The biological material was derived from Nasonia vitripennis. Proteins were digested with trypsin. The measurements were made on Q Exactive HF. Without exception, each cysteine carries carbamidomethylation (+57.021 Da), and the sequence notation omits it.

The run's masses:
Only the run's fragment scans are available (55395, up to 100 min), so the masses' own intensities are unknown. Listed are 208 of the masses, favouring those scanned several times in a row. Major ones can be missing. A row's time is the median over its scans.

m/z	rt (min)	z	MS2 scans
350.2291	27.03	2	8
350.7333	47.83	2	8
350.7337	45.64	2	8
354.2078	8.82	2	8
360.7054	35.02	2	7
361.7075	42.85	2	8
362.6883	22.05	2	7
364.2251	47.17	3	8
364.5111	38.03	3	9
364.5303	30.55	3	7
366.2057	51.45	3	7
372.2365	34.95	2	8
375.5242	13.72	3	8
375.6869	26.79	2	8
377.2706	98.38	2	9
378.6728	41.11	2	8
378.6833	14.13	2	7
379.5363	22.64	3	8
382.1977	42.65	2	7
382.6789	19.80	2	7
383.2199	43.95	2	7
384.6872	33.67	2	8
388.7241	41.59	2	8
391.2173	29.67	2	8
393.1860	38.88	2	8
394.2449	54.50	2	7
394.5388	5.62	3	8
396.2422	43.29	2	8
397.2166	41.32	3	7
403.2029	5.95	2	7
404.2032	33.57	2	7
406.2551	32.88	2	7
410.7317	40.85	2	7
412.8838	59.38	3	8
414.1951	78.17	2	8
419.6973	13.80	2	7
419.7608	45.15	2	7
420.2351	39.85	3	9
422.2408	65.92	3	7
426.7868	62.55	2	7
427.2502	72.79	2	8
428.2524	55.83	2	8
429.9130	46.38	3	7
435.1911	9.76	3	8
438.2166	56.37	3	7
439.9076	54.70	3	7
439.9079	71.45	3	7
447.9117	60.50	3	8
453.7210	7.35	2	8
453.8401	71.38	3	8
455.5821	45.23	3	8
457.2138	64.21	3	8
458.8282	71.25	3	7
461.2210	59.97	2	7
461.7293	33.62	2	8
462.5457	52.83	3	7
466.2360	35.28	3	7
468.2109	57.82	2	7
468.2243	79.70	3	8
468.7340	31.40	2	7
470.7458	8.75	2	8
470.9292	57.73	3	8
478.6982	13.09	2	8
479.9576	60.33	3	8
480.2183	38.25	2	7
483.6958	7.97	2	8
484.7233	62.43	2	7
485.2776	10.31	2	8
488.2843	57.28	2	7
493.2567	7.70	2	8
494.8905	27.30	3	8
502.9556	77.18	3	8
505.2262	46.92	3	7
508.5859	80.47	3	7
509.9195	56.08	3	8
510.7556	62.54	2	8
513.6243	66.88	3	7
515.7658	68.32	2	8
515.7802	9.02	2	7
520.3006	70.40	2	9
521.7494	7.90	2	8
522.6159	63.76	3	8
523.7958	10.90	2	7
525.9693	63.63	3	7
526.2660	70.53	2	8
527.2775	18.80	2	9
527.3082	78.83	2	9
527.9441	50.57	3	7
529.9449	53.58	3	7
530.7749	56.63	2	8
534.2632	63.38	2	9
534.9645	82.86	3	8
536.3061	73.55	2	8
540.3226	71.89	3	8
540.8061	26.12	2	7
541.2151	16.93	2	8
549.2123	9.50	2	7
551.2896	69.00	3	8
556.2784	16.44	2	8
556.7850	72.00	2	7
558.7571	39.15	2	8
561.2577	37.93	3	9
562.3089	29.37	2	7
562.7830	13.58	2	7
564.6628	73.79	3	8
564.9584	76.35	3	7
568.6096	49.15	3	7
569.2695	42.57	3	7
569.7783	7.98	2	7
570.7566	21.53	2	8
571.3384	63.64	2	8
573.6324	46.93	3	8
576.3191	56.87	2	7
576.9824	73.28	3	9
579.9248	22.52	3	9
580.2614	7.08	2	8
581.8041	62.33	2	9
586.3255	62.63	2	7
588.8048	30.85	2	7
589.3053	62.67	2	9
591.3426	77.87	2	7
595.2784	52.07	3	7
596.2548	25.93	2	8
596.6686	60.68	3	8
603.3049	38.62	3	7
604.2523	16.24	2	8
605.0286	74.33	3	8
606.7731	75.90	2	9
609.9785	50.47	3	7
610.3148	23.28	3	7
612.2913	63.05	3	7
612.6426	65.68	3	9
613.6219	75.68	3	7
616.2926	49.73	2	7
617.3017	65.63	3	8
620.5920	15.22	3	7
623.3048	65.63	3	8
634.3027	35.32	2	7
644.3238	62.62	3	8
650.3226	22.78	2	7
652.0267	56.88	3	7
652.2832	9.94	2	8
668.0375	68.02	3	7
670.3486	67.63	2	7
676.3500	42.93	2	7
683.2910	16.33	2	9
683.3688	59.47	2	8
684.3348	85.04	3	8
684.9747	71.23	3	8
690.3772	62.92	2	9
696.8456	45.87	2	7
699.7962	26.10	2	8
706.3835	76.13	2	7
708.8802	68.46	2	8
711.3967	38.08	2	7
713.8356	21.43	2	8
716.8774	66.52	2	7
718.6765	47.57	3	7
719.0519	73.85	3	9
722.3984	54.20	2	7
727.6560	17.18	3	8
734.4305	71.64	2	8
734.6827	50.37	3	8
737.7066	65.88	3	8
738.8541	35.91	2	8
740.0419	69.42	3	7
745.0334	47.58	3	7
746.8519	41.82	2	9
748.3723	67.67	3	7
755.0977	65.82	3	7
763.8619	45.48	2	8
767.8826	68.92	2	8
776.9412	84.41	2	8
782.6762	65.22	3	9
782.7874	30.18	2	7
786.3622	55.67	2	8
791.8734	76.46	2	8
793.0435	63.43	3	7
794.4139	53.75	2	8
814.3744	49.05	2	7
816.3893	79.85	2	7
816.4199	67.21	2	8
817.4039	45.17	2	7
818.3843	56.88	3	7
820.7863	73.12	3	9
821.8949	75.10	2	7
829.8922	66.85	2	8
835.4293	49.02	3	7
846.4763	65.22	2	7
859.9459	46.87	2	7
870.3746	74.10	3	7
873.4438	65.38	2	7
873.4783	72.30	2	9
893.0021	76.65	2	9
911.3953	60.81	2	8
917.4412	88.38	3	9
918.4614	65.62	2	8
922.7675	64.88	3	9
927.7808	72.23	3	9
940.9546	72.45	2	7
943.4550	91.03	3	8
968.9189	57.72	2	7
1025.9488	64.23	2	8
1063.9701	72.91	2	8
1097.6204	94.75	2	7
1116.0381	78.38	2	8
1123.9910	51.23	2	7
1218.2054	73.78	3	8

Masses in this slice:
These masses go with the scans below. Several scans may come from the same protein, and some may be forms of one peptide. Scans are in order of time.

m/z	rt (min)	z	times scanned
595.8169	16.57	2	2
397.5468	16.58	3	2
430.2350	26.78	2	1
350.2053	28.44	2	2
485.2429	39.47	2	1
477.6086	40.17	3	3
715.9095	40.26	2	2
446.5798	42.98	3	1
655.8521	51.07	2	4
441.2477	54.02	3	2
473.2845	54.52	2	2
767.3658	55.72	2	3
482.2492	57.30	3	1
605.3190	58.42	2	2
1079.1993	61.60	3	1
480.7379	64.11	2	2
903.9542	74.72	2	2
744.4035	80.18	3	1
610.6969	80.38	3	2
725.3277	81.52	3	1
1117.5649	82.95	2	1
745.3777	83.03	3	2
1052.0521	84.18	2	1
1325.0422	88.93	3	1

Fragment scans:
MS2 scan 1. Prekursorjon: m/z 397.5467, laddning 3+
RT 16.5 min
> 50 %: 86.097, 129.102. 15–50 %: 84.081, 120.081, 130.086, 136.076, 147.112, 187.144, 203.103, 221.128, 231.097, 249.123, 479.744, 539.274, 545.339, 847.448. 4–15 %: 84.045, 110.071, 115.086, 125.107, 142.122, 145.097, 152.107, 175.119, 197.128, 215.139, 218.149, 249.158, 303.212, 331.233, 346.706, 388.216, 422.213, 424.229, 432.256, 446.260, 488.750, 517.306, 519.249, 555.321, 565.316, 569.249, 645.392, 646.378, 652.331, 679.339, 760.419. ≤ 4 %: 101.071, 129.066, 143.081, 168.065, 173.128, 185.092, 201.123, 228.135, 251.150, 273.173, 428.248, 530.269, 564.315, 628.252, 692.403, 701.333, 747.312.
Explained peaks: {"y1": 147.112, "y2": 218.149, "y3": 331.233, "y4": 446.260, "y6": 645.392, "y7": 760.419, "y8": 847.448, "y8^2": 424.229, "y9^2": 488.750, "y10^2": 539.274, "b2": 215.139, "y1-H2O": 129.102, "y1-NH3": 130.086, "y2-NH3": 201.123, "y4-H2O": 428.248, "y9-H2O^2": 479.744, "y10-H2O^2": 530.269, "b2-H2O": 197.128, "a2": 187.144, "int TE-CO": 203.103, "int TE": 231.097, "imm. E-H2O": 84.045, "imm. K-NH3": 84.081, "imm. L/I": 86.097}
Sequence: LTESDKADLAK - almost certain

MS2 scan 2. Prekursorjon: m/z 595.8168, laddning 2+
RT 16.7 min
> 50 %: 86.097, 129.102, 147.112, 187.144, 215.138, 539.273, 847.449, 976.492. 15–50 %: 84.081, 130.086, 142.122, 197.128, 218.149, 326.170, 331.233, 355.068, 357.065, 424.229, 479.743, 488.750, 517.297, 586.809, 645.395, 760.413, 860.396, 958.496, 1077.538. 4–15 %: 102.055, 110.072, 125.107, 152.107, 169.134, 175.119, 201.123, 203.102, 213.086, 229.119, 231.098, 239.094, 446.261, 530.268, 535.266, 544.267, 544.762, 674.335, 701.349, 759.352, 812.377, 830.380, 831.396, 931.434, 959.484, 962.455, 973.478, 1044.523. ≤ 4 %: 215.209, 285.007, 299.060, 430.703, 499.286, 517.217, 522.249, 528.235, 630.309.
The same neutral mass as scan 1, in a different charge state and at about the same time. Shared peaks include scan 1's y3, y4, y6, y7, y8, y8^2, y9^2 and y10^2.
Explained peaks: {"y1": 147.112, "y2": 218.149, "y3": 331.233, "y4": 446.261, "y5": 517.297, "y6": 645.395, "y7": 760.413, "y8": 847.449, "y8^2": 424.229, "y9": 976.492, "y9^2": 488.750, "y10": 1077.538, "y10^2": 539.273, "b2": 215.138, "b6": 674.335, "b8": 860.396, "b8^2": 430.703, "b9": 973.478, "b10": 1044.523, "y1-H2O": 129.102, "y1-NH3": 130.086, "y2-NH3": 201.123, "y5-H2O": 499.286, "y9-H2O^2": 479.743, "y10-H2O^2": 530.268, "b2-H2O": 197.128, "b3-H2O": 326.170, "a2": 187.144, "precursor-H2O^2": 586.809, "int TE-CO": 203.102, "int TE-H2O": 213.086, "int DL": 229.119, "int TE": 231.098, "imm. K-NH3": 84.081, "imm. L/I": 86.097, "imm. E": 102.055}
Sequence: LTESDKADLAK - almost certain

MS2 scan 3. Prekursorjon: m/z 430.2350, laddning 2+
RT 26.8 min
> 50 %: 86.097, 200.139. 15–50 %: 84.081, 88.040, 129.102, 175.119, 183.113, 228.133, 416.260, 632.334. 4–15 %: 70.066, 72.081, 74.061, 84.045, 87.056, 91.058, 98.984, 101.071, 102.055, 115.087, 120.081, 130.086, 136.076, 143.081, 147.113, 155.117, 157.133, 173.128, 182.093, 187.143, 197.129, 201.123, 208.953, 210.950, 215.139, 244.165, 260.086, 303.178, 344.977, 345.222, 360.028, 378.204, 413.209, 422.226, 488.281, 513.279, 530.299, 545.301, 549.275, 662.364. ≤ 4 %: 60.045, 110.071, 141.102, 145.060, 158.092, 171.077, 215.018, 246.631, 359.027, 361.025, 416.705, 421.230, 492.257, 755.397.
Explained peaks: {"y1": 175.119, "y3": 345.222, "y4": 416.260, "y5": 545.301, "y6": 632.334, "b2": 228.133, "y1-NH3": 158.092, "a1": 87.056, "a2": 200.139, "precursor-H2O^2": 421.230, "int LS-CO": 173.128, "int LS-H2O": 183.113, "int LS": 201.123, "imm. S": 60.045, "imm. E-H2O": 84.045, "imm. L/I": 86.097, "imm. E": 102.055}
Sequence: NLSEAGLR - almost certain

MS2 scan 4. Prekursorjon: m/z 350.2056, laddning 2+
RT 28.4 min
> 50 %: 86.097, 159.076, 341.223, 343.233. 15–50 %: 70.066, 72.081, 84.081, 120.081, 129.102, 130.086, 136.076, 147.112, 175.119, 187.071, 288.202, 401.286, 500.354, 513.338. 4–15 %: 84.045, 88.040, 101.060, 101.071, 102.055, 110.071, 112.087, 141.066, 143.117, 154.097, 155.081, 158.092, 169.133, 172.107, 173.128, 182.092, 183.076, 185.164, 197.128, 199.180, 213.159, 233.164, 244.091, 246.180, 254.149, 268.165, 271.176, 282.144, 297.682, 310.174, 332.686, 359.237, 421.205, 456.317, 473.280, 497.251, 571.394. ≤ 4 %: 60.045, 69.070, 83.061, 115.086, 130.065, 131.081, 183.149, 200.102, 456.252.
Explained peaks: {"y1": 147.112, "y2": 246.180, "y3": 343.233, "y4": 456.317, "y5": 513.338, "b2": 187.071, "b3": 244.091, "y1-H2O": 129.102, "y1-NH3": 130.086, "a1": 88.040, "a2": 159.076, "int PV-CO": 169.133, "int PV": 197.128, "int GLP": 268.165, "imm. P": 70.066, "imm. V": 72.081, "imm. K-NH3": 84.081, "imm. L/I": 86.097}
Sequence: DAGLPVK - almost certain

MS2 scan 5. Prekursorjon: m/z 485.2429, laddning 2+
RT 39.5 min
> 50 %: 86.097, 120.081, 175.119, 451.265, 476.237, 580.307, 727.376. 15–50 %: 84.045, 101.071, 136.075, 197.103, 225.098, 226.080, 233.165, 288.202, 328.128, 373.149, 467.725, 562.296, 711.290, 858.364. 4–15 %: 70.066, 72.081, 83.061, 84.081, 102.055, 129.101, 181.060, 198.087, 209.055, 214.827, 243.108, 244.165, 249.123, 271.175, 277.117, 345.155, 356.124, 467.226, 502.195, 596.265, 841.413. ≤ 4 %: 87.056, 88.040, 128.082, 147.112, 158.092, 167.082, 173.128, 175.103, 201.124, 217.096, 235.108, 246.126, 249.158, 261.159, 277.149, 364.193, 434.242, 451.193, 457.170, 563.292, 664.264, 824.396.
Explained peaks: {"y1": 175.119, "y2": 288.202, "y3": 451.265, "y4": 580.307, "y5": 727.376, "y5^2": 364.193, "y6": 841.413, "b2": 243.108, "y1-NH3": 158.092, "y2-NH3": 271.175, "y3-NH3": 434.242, "y4-H2O": 562.296, "y6-NH3": 824.396, "b2-H2O": 225.098, "b2-NH3": 226.080, "b3-NH3": 373.149, "b4-NH3": 502.195, "a1": 101.071, "precursor-H2O^2": 476.237, "int FE-CO": 249.123, "int FE": 277.117, "imm. E-H2O": 84.045, "imm. L/I": 86.097, "imm. N": 87.056, "imm. E": 102.055, "imm. F": 120.081, "imm. Y": 136.075}
Sequence: QNFEYIR - almost certain

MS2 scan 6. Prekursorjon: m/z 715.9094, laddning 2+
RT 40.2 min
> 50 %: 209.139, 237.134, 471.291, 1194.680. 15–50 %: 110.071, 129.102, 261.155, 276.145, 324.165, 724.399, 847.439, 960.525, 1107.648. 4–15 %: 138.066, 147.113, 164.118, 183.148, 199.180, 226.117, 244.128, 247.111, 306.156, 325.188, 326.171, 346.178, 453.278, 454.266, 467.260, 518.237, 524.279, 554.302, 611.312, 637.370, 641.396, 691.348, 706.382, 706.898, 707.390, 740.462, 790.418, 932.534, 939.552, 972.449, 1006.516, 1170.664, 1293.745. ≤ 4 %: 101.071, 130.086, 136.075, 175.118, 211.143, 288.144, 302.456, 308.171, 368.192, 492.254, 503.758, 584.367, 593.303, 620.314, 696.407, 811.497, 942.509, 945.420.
Explained peaks: {"y1": 147.113, "y2": 261.155, "y4": 471.291, "y5": 584.367, "y6": 641.396, "y7": 740.462, "y8": 811.497, "y10": 939.552, "y12": 1107.648, "y13": 1194.680, "y14": 1293.745, "b2": 237.134, "b3": 324.165, "b5": 492.254, "b7": 620.314, "b8": 691.348, "b8^2": 346.178, "b9": 790.418, "b10": 847.439, "b11": 960.525, "b13": 1170.664, "y1-H2O": 129.102, "y1-NH3": 130.086, "y2-NH3": 244.128, "y4-H2O": 453.278, "y4-NH3": 454.266, "b3-H2O": 306.156, "b11-H2O": 942.509, "a2": 209.139, "a11": 932.534, "precursor-H2O^2": 706.898, "precursor-NH3^2": 707.390, "int IP-CO": 183.148, "int IP": 211.143, "int PAG": 226.117, "int PLN": 325.188, "int PAGAA": 368.192, "int PAGAAV": 467.260, "imm. H": 110.071}
Sequence: HVSPAGAAVGIPLNK - almost certain

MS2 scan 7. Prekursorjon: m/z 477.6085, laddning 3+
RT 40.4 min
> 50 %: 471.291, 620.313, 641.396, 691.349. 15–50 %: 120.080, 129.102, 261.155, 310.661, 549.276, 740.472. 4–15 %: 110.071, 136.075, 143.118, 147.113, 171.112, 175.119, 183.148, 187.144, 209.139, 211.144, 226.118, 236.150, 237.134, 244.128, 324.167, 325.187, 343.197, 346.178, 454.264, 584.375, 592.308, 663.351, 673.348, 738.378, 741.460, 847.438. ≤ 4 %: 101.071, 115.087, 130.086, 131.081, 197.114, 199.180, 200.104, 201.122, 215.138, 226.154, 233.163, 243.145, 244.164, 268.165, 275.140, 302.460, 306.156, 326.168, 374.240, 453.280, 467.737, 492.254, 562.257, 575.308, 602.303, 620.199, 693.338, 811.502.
Same neutral mass as scan 6, in a different charge state and at about the same time. Shared peaks include that scan's b8^2, b10, y1, y2, y4, y5, y6 and y8.
Explained peaks: {"y1": 147.113, "y2": 261.155, "y2^2": 131.081, "y3": 374.240, "y4": 471.291, "y4^2": 236.150, "y5": 584.375, "y6": 641.396, "y8": 811.502, "b2": 237.134, "b3": 324.167, "b5": 492.254, "b6": 549.276, "b6^2": 275.140, "b7": 620.313, "b7^2": 310.661, "b8": 691.349, "b8^2": 346.178, "b10": 847.438, "y1-H2O": 129.102, "y1-NH3": 130.086, "y2-H2O": 243.145, "y2-NH3": 244.128, "y4-H2O": 453.280, "y4-NH3": 454.264, "b3-H2O": 306.156, "b7-H2O": 602.303, "a2": 209.139, "a8": 663.351, "int AV-CO": 143.118, "int AV": 171.112, "int IP-CO": 183.148, "int AGA": 200.104, "int IP": 211.144, "int PAG": 226.118, "int GIP": 268.165, "int PLN": 325.187, "imm. H": 110.071}
Sequence: HVSPAGAAVGIPLNK - almost certain

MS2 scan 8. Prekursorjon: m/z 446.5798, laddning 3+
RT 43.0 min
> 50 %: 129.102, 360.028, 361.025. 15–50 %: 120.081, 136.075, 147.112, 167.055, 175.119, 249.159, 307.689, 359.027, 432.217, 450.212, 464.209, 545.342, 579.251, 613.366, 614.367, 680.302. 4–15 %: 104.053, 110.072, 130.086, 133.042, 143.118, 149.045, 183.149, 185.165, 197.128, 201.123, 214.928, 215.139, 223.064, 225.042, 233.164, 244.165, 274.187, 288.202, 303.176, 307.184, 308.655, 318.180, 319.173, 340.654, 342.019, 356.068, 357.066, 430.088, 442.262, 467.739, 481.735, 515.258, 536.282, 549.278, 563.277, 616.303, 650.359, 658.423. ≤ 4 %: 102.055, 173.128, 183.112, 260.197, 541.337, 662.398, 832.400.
Explained peaks: {"y1": 175.119, "y2": 303.176, "y3": 432.217, "y4": 579.251, "y5": 680.302, "y5^2": 340.654, "b5": 545.342, "b6": 658.423, "y4-CH4SO": 515.258, "y5-CH4SO": 616.303, "y5-CH4SO^2": 308.655, "y7-H2O": 832.400, "imm. E": 102.055, "imm. M": 104.053, "imm. F": 120.081}
Sequence: KVLFGLTM(ox)EQR - almost certain

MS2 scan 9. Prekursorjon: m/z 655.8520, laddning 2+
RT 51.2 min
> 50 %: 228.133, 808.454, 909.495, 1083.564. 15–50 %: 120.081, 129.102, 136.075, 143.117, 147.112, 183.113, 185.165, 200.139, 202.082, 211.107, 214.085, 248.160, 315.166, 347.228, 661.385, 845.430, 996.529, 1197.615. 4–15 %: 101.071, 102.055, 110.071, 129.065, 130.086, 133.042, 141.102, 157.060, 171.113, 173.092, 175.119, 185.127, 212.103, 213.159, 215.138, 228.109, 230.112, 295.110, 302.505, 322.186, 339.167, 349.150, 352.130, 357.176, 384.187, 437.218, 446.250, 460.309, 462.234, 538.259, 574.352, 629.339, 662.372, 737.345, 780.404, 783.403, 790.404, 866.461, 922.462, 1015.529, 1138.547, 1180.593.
Explained peaks: {"y1": 147.112, "y2": 248.160, "y3": 347.228, "y4": 460.309, "y5": 574.352, "y6": 661.385, "y7": 808.454, "y8": 909.495, "y9": 996.529, "y10": 1083.564, "y11": 1197.615, "b2": 228.133, "b3": 315.166, "b7": 737.345, "y1-H2O": 129.102, "y1-NH3": 130.086, "y8-H2O^2": 446.250, "b2-NH3": 211.107, "b4-H2O": 384.187, "a2": 200.139, "int IV-CO": 185.165, "int NS": 202.082, "int IV": 213.159, "int FSN": 349.150, "int FSNI": 462.234, "imm. F": 120.081}
Sequence: INSSTFSNIVTK - almost certain

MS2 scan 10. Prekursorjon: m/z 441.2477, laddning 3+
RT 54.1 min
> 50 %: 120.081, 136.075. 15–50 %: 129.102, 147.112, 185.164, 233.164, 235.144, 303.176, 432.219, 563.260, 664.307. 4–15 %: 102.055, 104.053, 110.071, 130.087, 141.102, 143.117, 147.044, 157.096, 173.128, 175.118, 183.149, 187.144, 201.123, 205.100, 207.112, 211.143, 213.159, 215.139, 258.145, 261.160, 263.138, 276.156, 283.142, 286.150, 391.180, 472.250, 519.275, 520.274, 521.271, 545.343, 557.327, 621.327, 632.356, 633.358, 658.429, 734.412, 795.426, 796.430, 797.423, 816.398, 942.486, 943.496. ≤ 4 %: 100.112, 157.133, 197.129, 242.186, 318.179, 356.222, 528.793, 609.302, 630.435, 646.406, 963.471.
Relative to scan 8, the neutral mass is about 16.00 Da lighter. Shared peaks include scan 8's b5, b6, y1, y2 and y3. Moved by the same mass: scan 8's y4 to 563.260, y5 to 664.307.
Explained peaks: {"y1": 175.118, "y2": 303.176, "y3": 432.219, "y4": 563.260, "y5": 664.307, "b5": 545.343, "b6": 658.429, "y2-NH3": 286.150, "y7-H2O": 816.398, "y8-H2O": 963.471, "b2-NH3": 211.143, "a6": 630.435, "int LFG": 318.179, "imm. E": 102.055, "imm. M": 104.053, "imm. F": 120.081}
Sequence: KVLFGLTMEQR - almost certain
Likely co-fragmented peptide: YVIFYIKDEK (3+, m/z 439.91): y1 147.112, b2 263.138, y2 276.156, y3 391.180, y4 519.275, y5 632.356, y6 795.426, y7 942.486

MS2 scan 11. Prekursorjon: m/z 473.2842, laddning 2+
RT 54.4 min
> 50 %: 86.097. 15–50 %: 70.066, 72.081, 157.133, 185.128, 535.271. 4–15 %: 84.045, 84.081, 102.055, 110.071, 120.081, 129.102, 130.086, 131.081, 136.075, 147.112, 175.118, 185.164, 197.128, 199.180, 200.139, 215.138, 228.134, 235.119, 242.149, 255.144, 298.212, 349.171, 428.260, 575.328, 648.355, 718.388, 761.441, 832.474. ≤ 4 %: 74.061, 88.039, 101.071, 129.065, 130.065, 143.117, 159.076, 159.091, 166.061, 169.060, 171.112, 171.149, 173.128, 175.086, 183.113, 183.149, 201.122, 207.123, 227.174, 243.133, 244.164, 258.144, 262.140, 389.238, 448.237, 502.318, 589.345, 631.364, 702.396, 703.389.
Explained peaks: {"y1": 147.112, "y2": 262.140, "y3": 349.171, "y4": 448.237, "y5": 535.271, "y6": 648.355, "y7": 761.441, "y8": 832.474, "b2": 185.128, "b3": 298.212, "y1-H2O": 129.102, "y1-NH3": 130.086, "a2": 157.133, "int LS-CO": 173.128, "int LS-H2O": 183.113, "int LL-CO": 199.180, "int LS": 201.122, "int LL": 227.174, "imm. V": 72.081, "imm. K-NH3": 84.081, "imm. L/I": 86.097, "imm. D": 88.039}
Sequence: LALLSVSDK - almost certain

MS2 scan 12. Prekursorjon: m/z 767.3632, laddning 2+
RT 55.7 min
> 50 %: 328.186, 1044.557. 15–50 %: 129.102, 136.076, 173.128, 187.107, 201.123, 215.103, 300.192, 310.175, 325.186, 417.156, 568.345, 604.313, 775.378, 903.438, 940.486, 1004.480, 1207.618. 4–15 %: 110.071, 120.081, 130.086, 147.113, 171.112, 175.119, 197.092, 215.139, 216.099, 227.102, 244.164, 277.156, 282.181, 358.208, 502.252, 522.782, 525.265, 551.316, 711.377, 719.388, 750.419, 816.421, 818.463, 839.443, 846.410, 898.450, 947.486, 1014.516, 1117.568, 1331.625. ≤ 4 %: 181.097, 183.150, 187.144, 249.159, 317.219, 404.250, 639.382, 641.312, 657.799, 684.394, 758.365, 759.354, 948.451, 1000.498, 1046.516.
Explained peaks: {"y1": 175.119, "y7": 775.378, "y8": 846.410, "y9": 903.438, "y10": 1004.480, "y11": 1117.568, "b2": 215.103, "b4": 417.156, "b8": 759.354, "y7-CH4SO": 711.377, "y9-CH4SO": 839.443, "y10-CH4SO": 940.486, "b2-H2O": 197.092, "a2": 187.107, "precursor-H2O^2": 758.365}
Sequence: DVSDITGAPEM(ox)LGGR - almost certain

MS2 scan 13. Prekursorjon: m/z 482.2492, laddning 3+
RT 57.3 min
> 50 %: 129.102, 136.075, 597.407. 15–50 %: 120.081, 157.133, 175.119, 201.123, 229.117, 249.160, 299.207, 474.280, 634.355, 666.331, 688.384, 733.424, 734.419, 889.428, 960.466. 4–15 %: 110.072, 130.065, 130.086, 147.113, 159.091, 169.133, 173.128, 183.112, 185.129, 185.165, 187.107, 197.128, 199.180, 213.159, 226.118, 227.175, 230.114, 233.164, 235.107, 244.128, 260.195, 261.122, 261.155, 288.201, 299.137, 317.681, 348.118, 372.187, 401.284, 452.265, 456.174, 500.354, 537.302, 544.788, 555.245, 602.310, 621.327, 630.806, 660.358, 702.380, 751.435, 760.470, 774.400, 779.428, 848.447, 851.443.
Explained peaks: {"y1": 175.119, "y2": 288.201, "y3": 474.280, "y4": 660.358, "y5": 774.400, "y6": 889.428, "y7": 960.466, "y8^2": 544.788, "y10^2": 630.806, "y11^2": 666.331, "b2": 185.129, "a2": 157.133, "int AGDK": 372.187, "imm. W": 159.091}
Sequence: LAGDKADNWWLR - almost certain
Likely co-fragmented peptide: DSYPVLIR (2+, m/z 481.77): y3 401.284, y4 500.354, y5 597.407, y6 760.470

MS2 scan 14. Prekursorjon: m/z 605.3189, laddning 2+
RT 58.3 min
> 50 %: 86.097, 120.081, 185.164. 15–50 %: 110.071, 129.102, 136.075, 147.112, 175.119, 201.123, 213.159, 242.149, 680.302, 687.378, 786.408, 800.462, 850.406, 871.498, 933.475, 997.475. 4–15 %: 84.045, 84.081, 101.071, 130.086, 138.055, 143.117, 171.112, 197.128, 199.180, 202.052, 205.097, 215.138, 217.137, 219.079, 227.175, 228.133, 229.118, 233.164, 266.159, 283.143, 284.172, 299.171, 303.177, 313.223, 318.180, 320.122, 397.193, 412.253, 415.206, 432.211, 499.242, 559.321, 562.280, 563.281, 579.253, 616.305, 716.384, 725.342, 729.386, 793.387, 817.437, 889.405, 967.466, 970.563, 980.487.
Relative to scan 8, the neutral mass is about 128.09 Da lighter. The peaks in common include scan 8's y1, y2, y4 and y5.
Explained peaks: {"y1": 175.119, "y2": 303.177, "y4": 579.253, "y5": 680.302, "y6": 793.387, "y6^2": 397.193, "y7": 850.406, "y8": 997.475, "y8^2": 499.242, "b2": 213.159, "y5-CH4SO": 616.305, "y6-CH4SO": 729.386, "y7-CH4SO": 786.408, "y8-CH4SO": 933.475, "a2": 185.164, "int GL-CO": 143.117, "int GL": 171.112, "int LT-H2O": 197.128, "int FG": 205.097, "int LT": 215.138, "int LFG": 318.180, "imm. E-H2O": 84.045, "imm. L/I": 86.097, "imm. Q": 101.071, "imm. F": 120.081}
Sequence: VLFGLTM(ox)EQR - almost certain

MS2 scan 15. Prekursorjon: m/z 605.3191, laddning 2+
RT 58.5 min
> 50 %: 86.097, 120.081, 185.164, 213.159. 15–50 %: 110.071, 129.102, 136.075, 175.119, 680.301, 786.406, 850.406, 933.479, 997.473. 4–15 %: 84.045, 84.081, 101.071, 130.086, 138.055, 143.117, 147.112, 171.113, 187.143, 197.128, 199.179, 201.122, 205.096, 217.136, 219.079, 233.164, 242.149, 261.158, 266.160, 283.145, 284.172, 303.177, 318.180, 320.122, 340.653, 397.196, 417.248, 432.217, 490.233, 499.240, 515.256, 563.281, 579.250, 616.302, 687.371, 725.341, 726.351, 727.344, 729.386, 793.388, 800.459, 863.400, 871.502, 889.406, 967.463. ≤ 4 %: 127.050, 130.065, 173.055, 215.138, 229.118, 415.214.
Same precursor as scan 14 and at about the same time. Shared peaks include that scan's y2, y4, y5, y6, y6^2, y7, y8 and y8^2.
Explained peaks: {"y1": 175.119, "y2": 303.177, "y3": 432.217, "y4": 579.250, "y5": 680.301, "y5^2": 340.653, "y6": 793.388, "y6^2": 397.196, "y7": 850.406, "y8": 997.473, "y8^2": 499.240, "b2": 213.159, "b4": 417.248, "y4-CH4SO": 515.256, "y5-CH4SO": 616.302, "y6-CH4SO": 729.386, "y7-CH4SO": 786.406, "y8-CH4SO": 933.479, "y8-H2O^2": 490.233, "a2": 185.164, "int GL-CO": 143.117, "int GL": 171.113, "int LT-CO": 187.143, "int LT-H2O": 197.128, "int FG": 205.096, "int LT": 215.138, "int LF-CO": 233.164, "int LF": 261.158, "int LFG": 318.180, "imm. E-H2O": 84.045, "imm. L/I": 86.097, "imm. Q": 101.071, "imm. F": 120.081}
Sequence: VLFGLTM(ox)EQR - almost certain

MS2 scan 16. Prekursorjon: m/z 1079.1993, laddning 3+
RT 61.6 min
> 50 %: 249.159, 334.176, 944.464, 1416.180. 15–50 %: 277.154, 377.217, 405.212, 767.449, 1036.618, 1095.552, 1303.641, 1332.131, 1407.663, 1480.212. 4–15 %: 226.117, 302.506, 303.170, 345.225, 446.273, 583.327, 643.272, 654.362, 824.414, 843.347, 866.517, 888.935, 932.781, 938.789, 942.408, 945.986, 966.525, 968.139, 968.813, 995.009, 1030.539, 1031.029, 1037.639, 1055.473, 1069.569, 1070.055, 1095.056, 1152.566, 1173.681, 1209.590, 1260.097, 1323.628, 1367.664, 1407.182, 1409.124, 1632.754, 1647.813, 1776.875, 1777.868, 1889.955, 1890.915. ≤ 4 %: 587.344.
Explained peaks: {"y3": 345.225, "y4": 446.273, "y5": 583.327, "y6": 654.362, "y7": 767.449, "y8": 866.517, "y10": 1036.618, "y11": 1173.681, "y11^2": 587.344, "y15": 1647.813, "y15^2": 824.414, "y16": 1776.875, "y16^2": 888.935, "y17": 1889.955, "y18^2": 995.009, "y19^2": 1030.539, "y20^2": 1095.056, "y21^2": 1152.566, "y22^2": 1209.590, "y23^2": 1260.097, "y24^2": 1303.641, "y25^2": 1332.131, "y26^2": 1367.664, "y27^2": 1416.180, "y28^3": 968.139, "y29^2": 1480.212, "b2": 277.154, "b3": 334.176, "b4": 405.212, "y25-NH3^2": 1323.628, "y27-H2O^2": 1407.182, "y27-NH3^2": 1407.663, "a2": 249.159, "a4": 377.217, "int GAP": 226.117, "y20^2 M+1": 1095.552, "y16 M+1": 1777.868}
Sequence: YIGAPAGSTNDEAVIEACNEHGIVLAHTGIR - almost certain

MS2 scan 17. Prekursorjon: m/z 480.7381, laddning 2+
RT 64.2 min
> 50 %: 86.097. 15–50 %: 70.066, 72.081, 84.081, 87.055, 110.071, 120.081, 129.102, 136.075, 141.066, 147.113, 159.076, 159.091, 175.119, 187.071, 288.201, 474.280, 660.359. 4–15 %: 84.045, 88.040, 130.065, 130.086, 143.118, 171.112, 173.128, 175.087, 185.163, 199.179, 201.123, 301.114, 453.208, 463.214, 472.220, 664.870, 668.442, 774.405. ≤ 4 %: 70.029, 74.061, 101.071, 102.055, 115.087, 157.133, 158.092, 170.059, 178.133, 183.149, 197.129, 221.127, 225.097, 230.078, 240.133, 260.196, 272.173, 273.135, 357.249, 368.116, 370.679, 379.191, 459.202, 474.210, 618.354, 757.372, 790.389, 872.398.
Compared with scan 13, the neutral mass is about 484.26 Da lighter. Shared peaks include scan 13's y1, y2, y3, y4 and y5.
Explained peaks: {"y1": 175.119, "y2": 288.201, "y3": 474.280, "y4": 660.359, "y5": 774.405, "b2": 187.071, "b3": 301.114, "y1-NH3": 158.092, "y5-NH3": 757.372, "y5-NH3^2": 379.191, "y6-NH3": 872.398, "a2": 159.076, "precursor-NH3^2": 472.220, "int DN": 230.078, "imm. L/I": 86.097, "imm. N": 87.055, "imm. D": 88.040, "imm. W": 159.091}
Sequence: ADNWWLR - almost certain

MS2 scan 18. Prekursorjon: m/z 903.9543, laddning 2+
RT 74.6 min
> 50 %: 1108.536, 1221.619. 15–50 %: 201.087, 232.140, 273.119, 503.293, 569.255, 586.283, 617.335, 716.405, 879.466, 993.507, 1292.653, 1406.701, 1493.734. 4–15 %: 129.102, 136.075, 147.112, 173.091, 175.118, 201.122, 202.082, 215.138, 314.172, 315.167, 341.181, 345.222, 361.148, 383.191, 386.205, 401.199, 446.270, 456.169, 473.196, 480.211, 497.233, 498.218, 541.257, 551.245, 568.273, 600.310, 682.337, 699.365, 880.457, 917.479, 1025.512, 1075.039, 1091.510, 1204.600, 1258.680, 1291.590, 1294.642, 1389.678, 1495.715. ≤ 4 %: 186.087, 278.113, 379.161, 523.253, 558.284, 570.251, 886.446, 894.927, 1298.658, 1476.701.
Explained peaks: {"y1": 175.118, "y2": 232.140, "y3": 345.222, "y4": 446.270, "y5": 503.293, "y6": 617.335, "y7": 716.405, "y8": 879.466, "y9": 993.507, "y10": 1108.536, "y11": 1221.619, "y12": 1292.653, "y13": 1406.701, "y14": 1493.734, "b2": 201.087, "b3": 314.172, "b4": 401.199, "b6": 586.283, "b7": 699.365, "y6-NH3": 600.310, "y11-NH3": 1204.600, "y13-NH3": 1389.678, "y14-NH3": 1476.701, "b4-H2O": 383.191, "b5-H2O": 497.233, "b5-NH3": 498.218, "b6-H2O": 568.273, "b6-NH3": 569.255, "b7-NH3": 682.337, "a2": 173.091, "a6": 558.284, "int NA": 186.087, "int IS": 201.122, "int SN": 202.082, "int TI": 215.138, "int SNA": 273.119, "int NY": 278.113, "int ISN": 315.167, "int ISNA": 386.205, "imm. Y": 136.075}
Sequence: AEISNAIDNYVNGTIGR - almost certain

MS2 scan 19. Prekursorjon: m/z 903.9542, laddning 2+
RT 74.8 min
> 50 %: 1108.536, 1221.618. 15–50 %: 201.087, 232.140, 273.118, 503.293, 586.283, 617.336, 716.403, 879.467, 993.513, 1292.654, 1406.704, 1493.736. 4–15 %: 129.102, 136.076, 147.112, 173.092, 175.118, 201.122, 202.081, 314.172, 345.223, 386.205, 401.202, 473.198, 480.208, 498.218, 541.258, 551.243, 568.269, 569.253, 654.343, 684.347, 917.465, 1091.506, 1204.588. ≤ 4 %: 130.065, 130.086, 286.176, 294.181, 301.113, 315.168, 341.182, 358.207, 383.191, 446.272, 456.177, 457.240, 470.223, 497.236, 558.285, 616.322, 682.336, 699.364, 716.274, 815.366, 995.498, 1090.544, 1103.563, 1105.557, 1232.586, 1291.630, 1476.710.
The same precursor as scan 18 and at about the same time. The peaks in common include that scan's y7, y8, y9, y10, y11, y12, y13 and y14.
Explained peaks: {"y1": 175.118, "y2": 232.140, "y3": 345.223, "y4": 446.272, "y5": 503.293, "y6": 617.336, "y7": 716.403, "y8": 879.467, "y9": 993.513, "y10": 1108.536, "y11": 1221.618, "y12": 1292.654, "y13": 1406.704, "y14": 1493.736, "b2": 201.087, "b3": 314.172, "b4": 401.202, "b6": 586.283, "b7": 699.364, "b10": 1091.506, "y11-NH3": 1204.588, "y14-NH3": 1476.710, "b4-H2O": 383.191, "b5-H2O": 497.236, "b5-NH3": 498.218, "b6-H2O": 568.269, "b6-NH3": 569.253, "b7-NH3": 682.336, "a2": 173.092, "a3": 286.176, "a6": 558.285, "int IS": 201.122, "int SN": 202.081, "int SNA": 273.118, "int ISN": 315.168, "int ISNA": 386.205, "imm. Y": 136.076}
Sequence: AEISNAIDNYVNGTIGR - almost certain

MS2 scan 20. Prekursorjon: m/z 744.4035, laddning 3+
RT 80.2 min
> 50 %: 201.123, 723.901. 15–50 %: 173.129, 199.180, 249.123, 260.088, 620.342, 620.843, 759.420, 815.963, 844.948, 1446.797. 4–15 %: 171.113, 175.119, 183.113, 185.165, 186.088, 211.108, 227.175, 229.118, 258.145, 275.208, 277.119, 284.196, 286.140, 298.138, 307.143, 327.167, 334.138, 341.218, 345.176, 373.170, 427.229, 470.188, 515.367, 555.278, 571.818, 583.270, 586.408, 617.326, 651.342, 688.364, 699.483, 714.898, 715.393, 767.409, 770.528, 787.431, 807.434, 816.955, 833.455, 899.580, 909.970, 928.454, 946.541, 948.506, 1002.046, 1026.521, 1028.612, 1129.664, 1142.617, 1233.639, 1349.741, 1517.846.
Explained peaks: {"y4": 515.367, "y5": 586.408, "y6": 699.483, "y7": 770.528, "y8": 899.580, "y9": 1028.612, "y10": 1129.664, "y12": 1349.741, "y13": 1446.797, "y13^2": 723.901, "y14": 1517.846, "y14^2": 759.420, "y15^2": 815.963, "y19^2": 1002.046, "b2": 229.118, "y13-H2O^2": 714.898, "y13-NH3^2": 715.393, "b2-H2O": 211.108, "b3-H2O": 298.138, "b5-H2O": 470.188, "b6-H2O": 583.270, "a2": 201.123, "int GI": 171.113, "int II-CO": 199.180, "int II": 227.175, "int SDG": 260.088, "int GII": 284.196, "int DGI": 286.140, "int SDGI": 373.170}
Sequence: EVSDGIIAPGYTEEALAVLRK - almost certain

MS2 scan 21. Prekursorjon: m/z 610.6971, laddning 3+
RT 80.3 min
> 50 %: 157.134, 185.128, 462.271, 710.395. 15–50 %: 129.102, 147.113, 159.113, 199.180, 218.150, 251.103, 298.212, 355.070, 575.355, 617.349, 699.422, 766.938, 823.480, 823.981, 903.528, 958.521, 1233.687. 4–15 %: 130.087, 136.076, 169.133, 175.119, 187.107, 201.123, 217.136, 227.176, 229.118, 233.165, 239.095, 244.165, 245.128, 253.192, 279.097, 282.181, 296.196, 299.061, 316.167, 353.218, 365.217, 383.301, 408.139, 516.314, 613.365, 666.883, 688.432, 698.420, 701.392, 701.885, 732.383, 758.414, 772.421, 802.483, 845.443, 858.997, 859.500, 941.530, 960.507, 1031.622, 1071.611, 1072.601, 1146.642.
Compared with scan 11, the neutral mass is about 884.52 Da heavier. Recurring here: that scan's b2, b3 and y1. Moved by the same mass: that scan's y2 to 1146.642 (y10 here), y3 to 1233.687 (y11 here).
Explained peaks: {"y1": 147.113, "y2": 218.150, "y3": 365.217, "y4": 462.271, "y5": 575.355, "y6": 688.432, "y7": 802.483, "y8": 903.528, "y9": 1031.622, "y9^2": 516.314, "y10": 1146.642, "y11": 1233.687, "y11^2": 617.349, "y12^2": 666.883, "y13^2": 710.395, "y14^2": 766.938, "y15^2": 823.480, "y16^2": 858.997, "b2": 185.128, "b3": 298.212, "y1-H2O": 129.102, "y1-NH3": 130.087, "y2-NH3": 201.123, "y13-H2O^2": 701.392, "y13-NH3^2": 701.885, "a2": 157.134, "int SV-CO": 159.113, "int SV": 187.107, "int LL-CO": 199.180, "int PF-CO": 217.136, "int LL": 227.176, "int PF": 245.128, "int PFA": 316.167, "y15^2 M+1": 823.981, "y16^2 M+1": 859.500}
Sequence: LALLSVSDKTNLLPFAK - almost certain

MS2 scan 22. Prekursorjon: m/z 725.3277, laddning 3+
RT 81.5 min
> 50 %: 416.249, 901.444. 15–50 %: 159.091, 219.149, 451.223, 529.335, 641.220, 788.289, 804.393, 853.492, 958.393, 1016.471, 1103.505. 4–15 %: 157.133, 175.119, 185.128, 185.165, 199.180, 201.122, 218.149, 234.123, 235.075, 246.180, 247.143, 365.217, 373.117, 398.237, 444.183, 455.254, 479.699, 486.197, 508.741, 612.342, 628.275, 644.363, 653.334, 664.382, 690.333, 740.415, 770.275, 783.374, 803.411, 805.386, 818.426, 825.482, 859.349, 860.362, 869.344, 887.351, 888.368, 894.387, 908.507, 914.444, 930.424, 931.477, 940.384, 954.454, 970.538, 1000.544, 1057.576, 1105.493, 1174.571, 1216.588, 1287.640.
Explained peaks: {"y2": 218.149, "y4": 416.249, "y5": 529.335, "y6": 644.363, "y7": 804.393, "y8": 901.444, "y8^2": 451.223, "y9": 1016.471, "y9^2": 508.741, "y10": 1103.505, "y11": 1216.588, "y12": 1287.640, "b2": 235.075, "b6": 641.220, "b7": 788.289, "b8": 887.351, "b9": 958.393, "y2-NH3": 201.122, "y4-H2O": 398.237, "b7-H2O": 770.275, "b8-H2O": 869.344, "b9-H2O": 940.384, "int AL-CO": 157.133, "int AL": 185.128, "int FV-CO": 219.149, "int FV": 247.143, "int DPC": 373.117}
Sequence: M(ox)SSFGDFVALSDPCDLPTAK - almost certain

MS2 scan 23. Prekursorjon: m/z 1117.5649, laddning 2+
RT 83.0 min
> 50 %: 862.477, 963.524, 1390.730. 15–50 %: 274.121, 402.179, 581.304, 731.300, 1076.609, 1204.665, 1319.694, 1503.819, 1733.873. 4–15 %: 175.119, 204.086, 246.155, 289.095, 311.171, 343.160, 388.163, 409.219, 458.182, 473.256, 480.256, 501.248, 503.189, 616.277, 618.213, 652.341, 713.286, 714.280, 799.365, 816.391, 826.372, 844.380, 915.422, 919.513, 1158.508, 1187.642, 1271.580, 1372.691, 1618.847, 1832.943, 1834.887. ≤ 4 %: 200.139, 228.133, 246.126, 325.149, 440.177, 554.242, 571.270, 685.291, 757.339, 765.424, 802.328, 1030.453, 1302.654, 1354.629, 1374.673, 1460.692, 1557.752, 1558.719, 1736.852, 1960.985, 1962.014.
Explained peaks: {"y1": 175.119, "y2": 246.155, "y3": 409.219, "y4": 480.256, "y5": 581.304, "y6": 652.341, "y7": 765.424, "y8": 862.477, "y9": 963.524, "y10": 1076.609, "y11": 1204.665, "y12": 1319.694, "y13": 1390.730, "y14": 1503.819, "y15": 1618.847, "y16": 1733.873, "y17": 1832.943, "y18": 1960.985, "b2": 274.121, "b3": 402.179, "b4": 501.248, "b5": 616.277, "b6": 731.300, "b7": 844.380, "b8": 915.422, "b9": 1030.453, "b10": 1158.508, "b11": 1271.580, "y11-NH3": 1187.642, "b6-H2O": 713.286, "b6-NH3": 714.280, "b7-H2O": 826.372, "b12-H2O": 1354.629, "b16-H2O": 1736.852, "a2": 246.126, "a4": 473.256, "a7": 816.391, "int QV-CO": 200.139, "int QV": 228.133, "int CQ": 289.095, "int QVD": 343.160, "int CQV": 388.163, "int CQVD": 503.189}
Sequence: LCQVDDIADQLTPLATAYAR - almost certain

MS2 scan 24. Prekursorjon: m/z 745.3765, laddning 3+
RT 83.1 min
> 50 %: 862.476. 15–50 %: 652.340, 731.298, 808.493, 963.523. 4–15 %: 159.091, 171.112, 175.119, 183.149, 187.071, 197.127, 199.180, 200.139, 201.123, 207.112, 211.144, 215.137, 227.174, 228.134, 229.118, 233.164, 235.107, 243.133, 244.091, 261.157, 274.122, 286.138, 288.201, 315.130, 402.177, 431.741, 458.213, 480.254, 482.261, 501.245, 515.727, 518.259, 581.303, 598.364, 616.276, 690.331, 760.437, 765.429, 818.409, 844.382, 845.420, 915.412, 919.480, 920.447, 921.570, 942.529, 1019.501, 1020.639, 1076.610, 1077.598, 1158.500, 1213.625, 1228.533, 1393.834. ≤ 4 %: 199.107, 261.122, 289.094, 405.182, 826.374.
Same neutral mass as scan 23, in a different charge state and at about the same time. The peaks in common include scan 23's y1, y4, y5, y6, y7, y8, y9 and y10.
Explained peaks: {"y1": 175.119, "y4": 480.254, "y5": 581.303, "y6": 652.340, "y7": 765.429, "y8": 862.476, "y8^2": 431.741, "y9": 963.523, "y9^2": 482.261, "y10": 1076.610, "b2": 274.122, "b3": 402.177, "b4": 501.245, "b5": 616.276, "b6": 731.298, "b7": 844.382, "b8": 915.412, "b10": 1158.500, "b7-H2O": 826.374, "int TP-CO": 171.112, "int PL-CO": 183.149, "int AD": 187.071, "int LT-H2O": 197.127, "int TP": 199.107, "int QV-CO": 200.139, "int DI-CO": 201.123, "int AY-CO": 207.112, "int PL": 211.144, "int LT": 215.137, "int QV": 228.134, "int DI": 229.118, "int AY": 235.107, "int DQ": 244.091, "int CQ": 289.094, "int ADQ": 315.130}
Sequence: LCQVDDIADQLTPLATAYAR - almost certain

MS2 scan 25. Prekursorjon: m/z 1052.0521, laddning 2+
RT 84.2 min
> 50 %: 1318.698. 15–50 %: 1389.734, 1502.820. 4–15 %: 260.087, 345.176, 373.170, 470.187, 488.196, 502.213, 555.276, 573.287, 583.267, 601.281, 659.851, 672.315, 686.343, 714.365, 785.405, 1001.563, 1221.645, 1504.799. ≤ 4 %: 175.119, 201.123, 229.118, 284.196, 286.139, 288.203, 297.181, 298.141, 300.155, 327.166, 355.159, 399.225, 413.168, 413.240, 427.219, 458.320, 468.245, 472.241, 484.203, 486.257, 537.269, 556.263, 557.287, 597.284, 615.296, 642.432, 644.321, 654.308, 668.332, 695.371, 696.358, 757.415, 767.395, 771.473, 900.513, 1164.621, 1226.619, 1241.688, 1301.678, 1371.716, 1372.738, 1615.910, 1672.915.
Compared with scan 20, the neutral mass is about 128.10 Da lighter. Recurring here: scan 20's b2. Moved by the same mass: that scan's y7 to 642.432 (y6 here), y8 to 771.473 (y7 here), y9 to 900.513 (y8 here), y10 to 1001.563 (y9 here), y12 to 1221.645 (y11 here).
Explained peaks: {"y1": 175.119, "y2": 288.203, "y6": 642.432, "y7": 771.473, "y8": 900.513, "y9": 1001.563, "y10": 1164.621, "y11": 1221.645, "y12": 1318.698, "y12^2": 659.851, "y13": 1389.734, "y13^2": 695.371, "y14": 1502.820, "y15": 1615.910, "y16": 1672.915, "b2": 229.118, "b5": 488.196, "b6": 601.281, "b7": 714.365, "b8": 785.405, "y12-NH3": 1301.678, "y13-H2O": 1371.716, "b3-H2O": 298.141, "b4-H2O": 413.168, "b5-H2O": 470.187, "b6-H2O": 583.267, "b7-H2O": 696.358, "b8-H2O": 767.395, "a2": 201.123, "a6": 573.287, "int SDG": 260.087, "int GII": 284.196, "int DGI": 286.139, "int SDGI": 373.170, "int DGII": 399.225}
Sequence: EVSDGIIAPGYTEEALAVLR - almost certain

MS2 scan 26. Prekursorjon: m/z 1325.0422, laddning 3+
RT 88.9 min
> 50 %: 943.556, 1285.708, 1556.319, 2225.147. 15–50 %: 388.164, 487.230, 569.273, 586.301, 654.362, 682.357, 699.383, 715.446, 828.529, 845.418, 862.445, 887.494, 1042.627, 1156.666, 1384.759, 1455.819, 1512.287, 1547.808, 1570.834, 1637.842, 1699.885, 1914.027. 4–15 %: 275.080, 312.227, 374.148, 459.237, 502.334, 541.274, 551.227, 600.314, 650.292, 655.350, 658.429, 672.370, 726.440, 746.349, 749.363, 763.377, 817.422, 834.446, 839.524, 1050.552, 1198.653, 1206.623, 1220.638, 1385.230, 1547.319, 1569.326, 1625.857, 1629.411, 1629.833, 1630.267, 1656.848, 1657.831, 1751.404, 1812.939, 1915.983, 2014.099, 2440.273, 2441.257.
Explained peaks: {"y4": 502.334, "y6": 658.429, "y7": 715.446, "y8": 828.529, "y9": 943.556, "y10": 1042.627, "y11": 1156.666, "y12": 1285.708, "y13": 1384.759, "y14": 1455.819, "y15": 1570.834, "y16": 1699.885, "y17": 1812.939, "y18": 1914.027, "y21": 2225.147, "y23": 2440.273, "y23^2": 1220.638, "y29^2": 1556.319, "y30^2": 1637.842, "y32^2": 1751.404, "b3": 312.227, "b5": 586.301, "b6": 699.383, "b7": 862.445, "b29^2": 1629.833, "y29-H2O^2": 1547.319, "y29-NH3^2": 1547.808, "b5-NH3": 569.273, "b6-NH3": 682.357, "b7-NH3": 845.418, "int CN": 275.080, "int VCN": 374.148, "int CNL": 388.164, "int VCNL": 487.230, "int CNLY": 551.227, "int PFVNTI": 672.370, "y23 M+1": 2441.257}
Sequence: IVVCNLYPFVNTISKPDVTIEDAVENVDIGGVTLLR - almost certain

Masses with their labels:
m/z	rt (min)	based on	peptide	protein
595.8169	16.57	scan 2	LTESDKADLAK	Bifunctional purine biosynthesis protein ATIC (A0A7M7GCM5)
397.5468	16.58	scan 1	LTESDKADLAK	Bifunctional purine biosynthesis protein ATIC (A0A7M7GCM5)
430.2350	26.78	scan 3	NLSEAGLR	Bifunctional purine biosynthesis protein ATIC (A0A7M7GCM5)
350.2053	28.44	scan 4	DAGLPVK	Bifunctional purine biosynthesis protein ATIC (A0A7M7GCM5)
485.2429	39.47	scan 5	QNFEYIR	Bifunctional purine biosynthesis protein ATIC (A0A7M7GCM5)
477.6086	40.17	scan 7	HVSPAGAAVGIPLNK	Bifunctional purine biosynthesis protein ATIC (A0A7M7GCM5)
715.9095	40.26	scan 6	HVSPAGAAVGIPLNK	Bifunctional purine biosynthesis protein ATIC (A0A7M7GCM5)
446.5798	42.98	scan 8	KVLFGLTM(ox)EQR	Bifunctional purine biosynthesis protein ATIC (A0A7M7GCM5)
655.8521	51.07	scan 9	INSSTFSNIVTK	Bifunctional purine biosynthesis protein ATIC (A0A7M7GCM5)
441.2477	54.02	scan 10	KVLFGLTMEQR	Bifunctional purine biosynthesis protein ATIC (A0A7M7GCM5)
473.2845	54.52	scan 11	LALLSVSDK	Bifunctional purine biosynthesis protein ATIC (A0A7M7GCM5)
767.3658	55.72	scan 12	DVSDITGAPEM(ox)LGGR	Bifunctional purine biosynthesis protein ATIC (A0A7M7GCM5)
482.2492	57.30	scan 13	LAGDKADNWWLR	Bifunctional purine biosynthesis protein ATIC (A0A7M7GCM5)
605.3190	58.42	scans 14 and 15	VLFGLTM(ox)EQR	Bifunctional purine biosynthesis protein ATIC (A0A7M7GCM5)
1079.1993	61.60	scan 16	YIGAPAGSTNDEAVIEACNEHGIVLAHTGIR	Bifunctional purine biosynthesis protein ATIC (A0A7M7GCM5)
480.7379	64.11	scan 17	ADNWWLR	Bifunctional purine biosynthesis protein ATIC (A0A7M7GCM5)
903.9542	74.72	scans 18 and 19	AEISNAIDNYVNGTIGR	Bifunctional purine biosynthesis protein ATIC (A0A7M7GCM5)
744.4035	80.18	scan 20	EVSDGIIAPGYTEEALAVLRK	Bifunctional purine biosynthesis protein ATIC (A0A7M7GCM5)
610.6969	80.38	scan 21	LALLSVSDKTNLLPFAK	Bifunctional purine biosynthesis protein ATIC (A0A7M7GCM5)
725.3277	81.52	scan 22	M(ox)SSFGDFVALSDPCDLPTAK	Bifunctional purine biosynthesis protein ATIC (A0A7M7GCM5)
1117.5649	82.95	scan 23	LCQVDDIADQLTPLATAYAR	Bifunctional purine biosynthesis protein ATIC (A0A7M7GCM5)
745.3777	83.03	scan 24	LCQVDDIADQLTPLATAYAR	Bifunctional purine biosynthesis protein ATIC (A0A7M7GCM5)
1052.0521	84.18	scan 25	EVSDGIIAPGYTEEALAVLR	Bifunctional purine biosynthesis protein ATIC (A0A7M7GCM5)
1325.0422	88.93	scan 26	IVVCNLYPFVNTISKPDVTIEDAVENVDIGGVTLLR	Bifunctional purine biosynthesis protein ATIC (A0A7M7GCM5)

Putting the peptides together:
- Scans 1, 2, 3, 4, 5, 6, 7, 8, 9, 10, 11, 12, 13, 14, 15, 16, 17, 18, 19, 20, 21, 22, 23, 24, 25 and 26: 20 peptides of Bifunctional purine biosynthesis protein ATIC (100116524, A0A7M7GCM5). These scans cover residues 6-22, 43-64, 80-133, 267-281, 286-305, 312-331, 336-356, 379-389, 395-406, 409-416, 457-468, 485-501 and 558-588 of its 592 residues.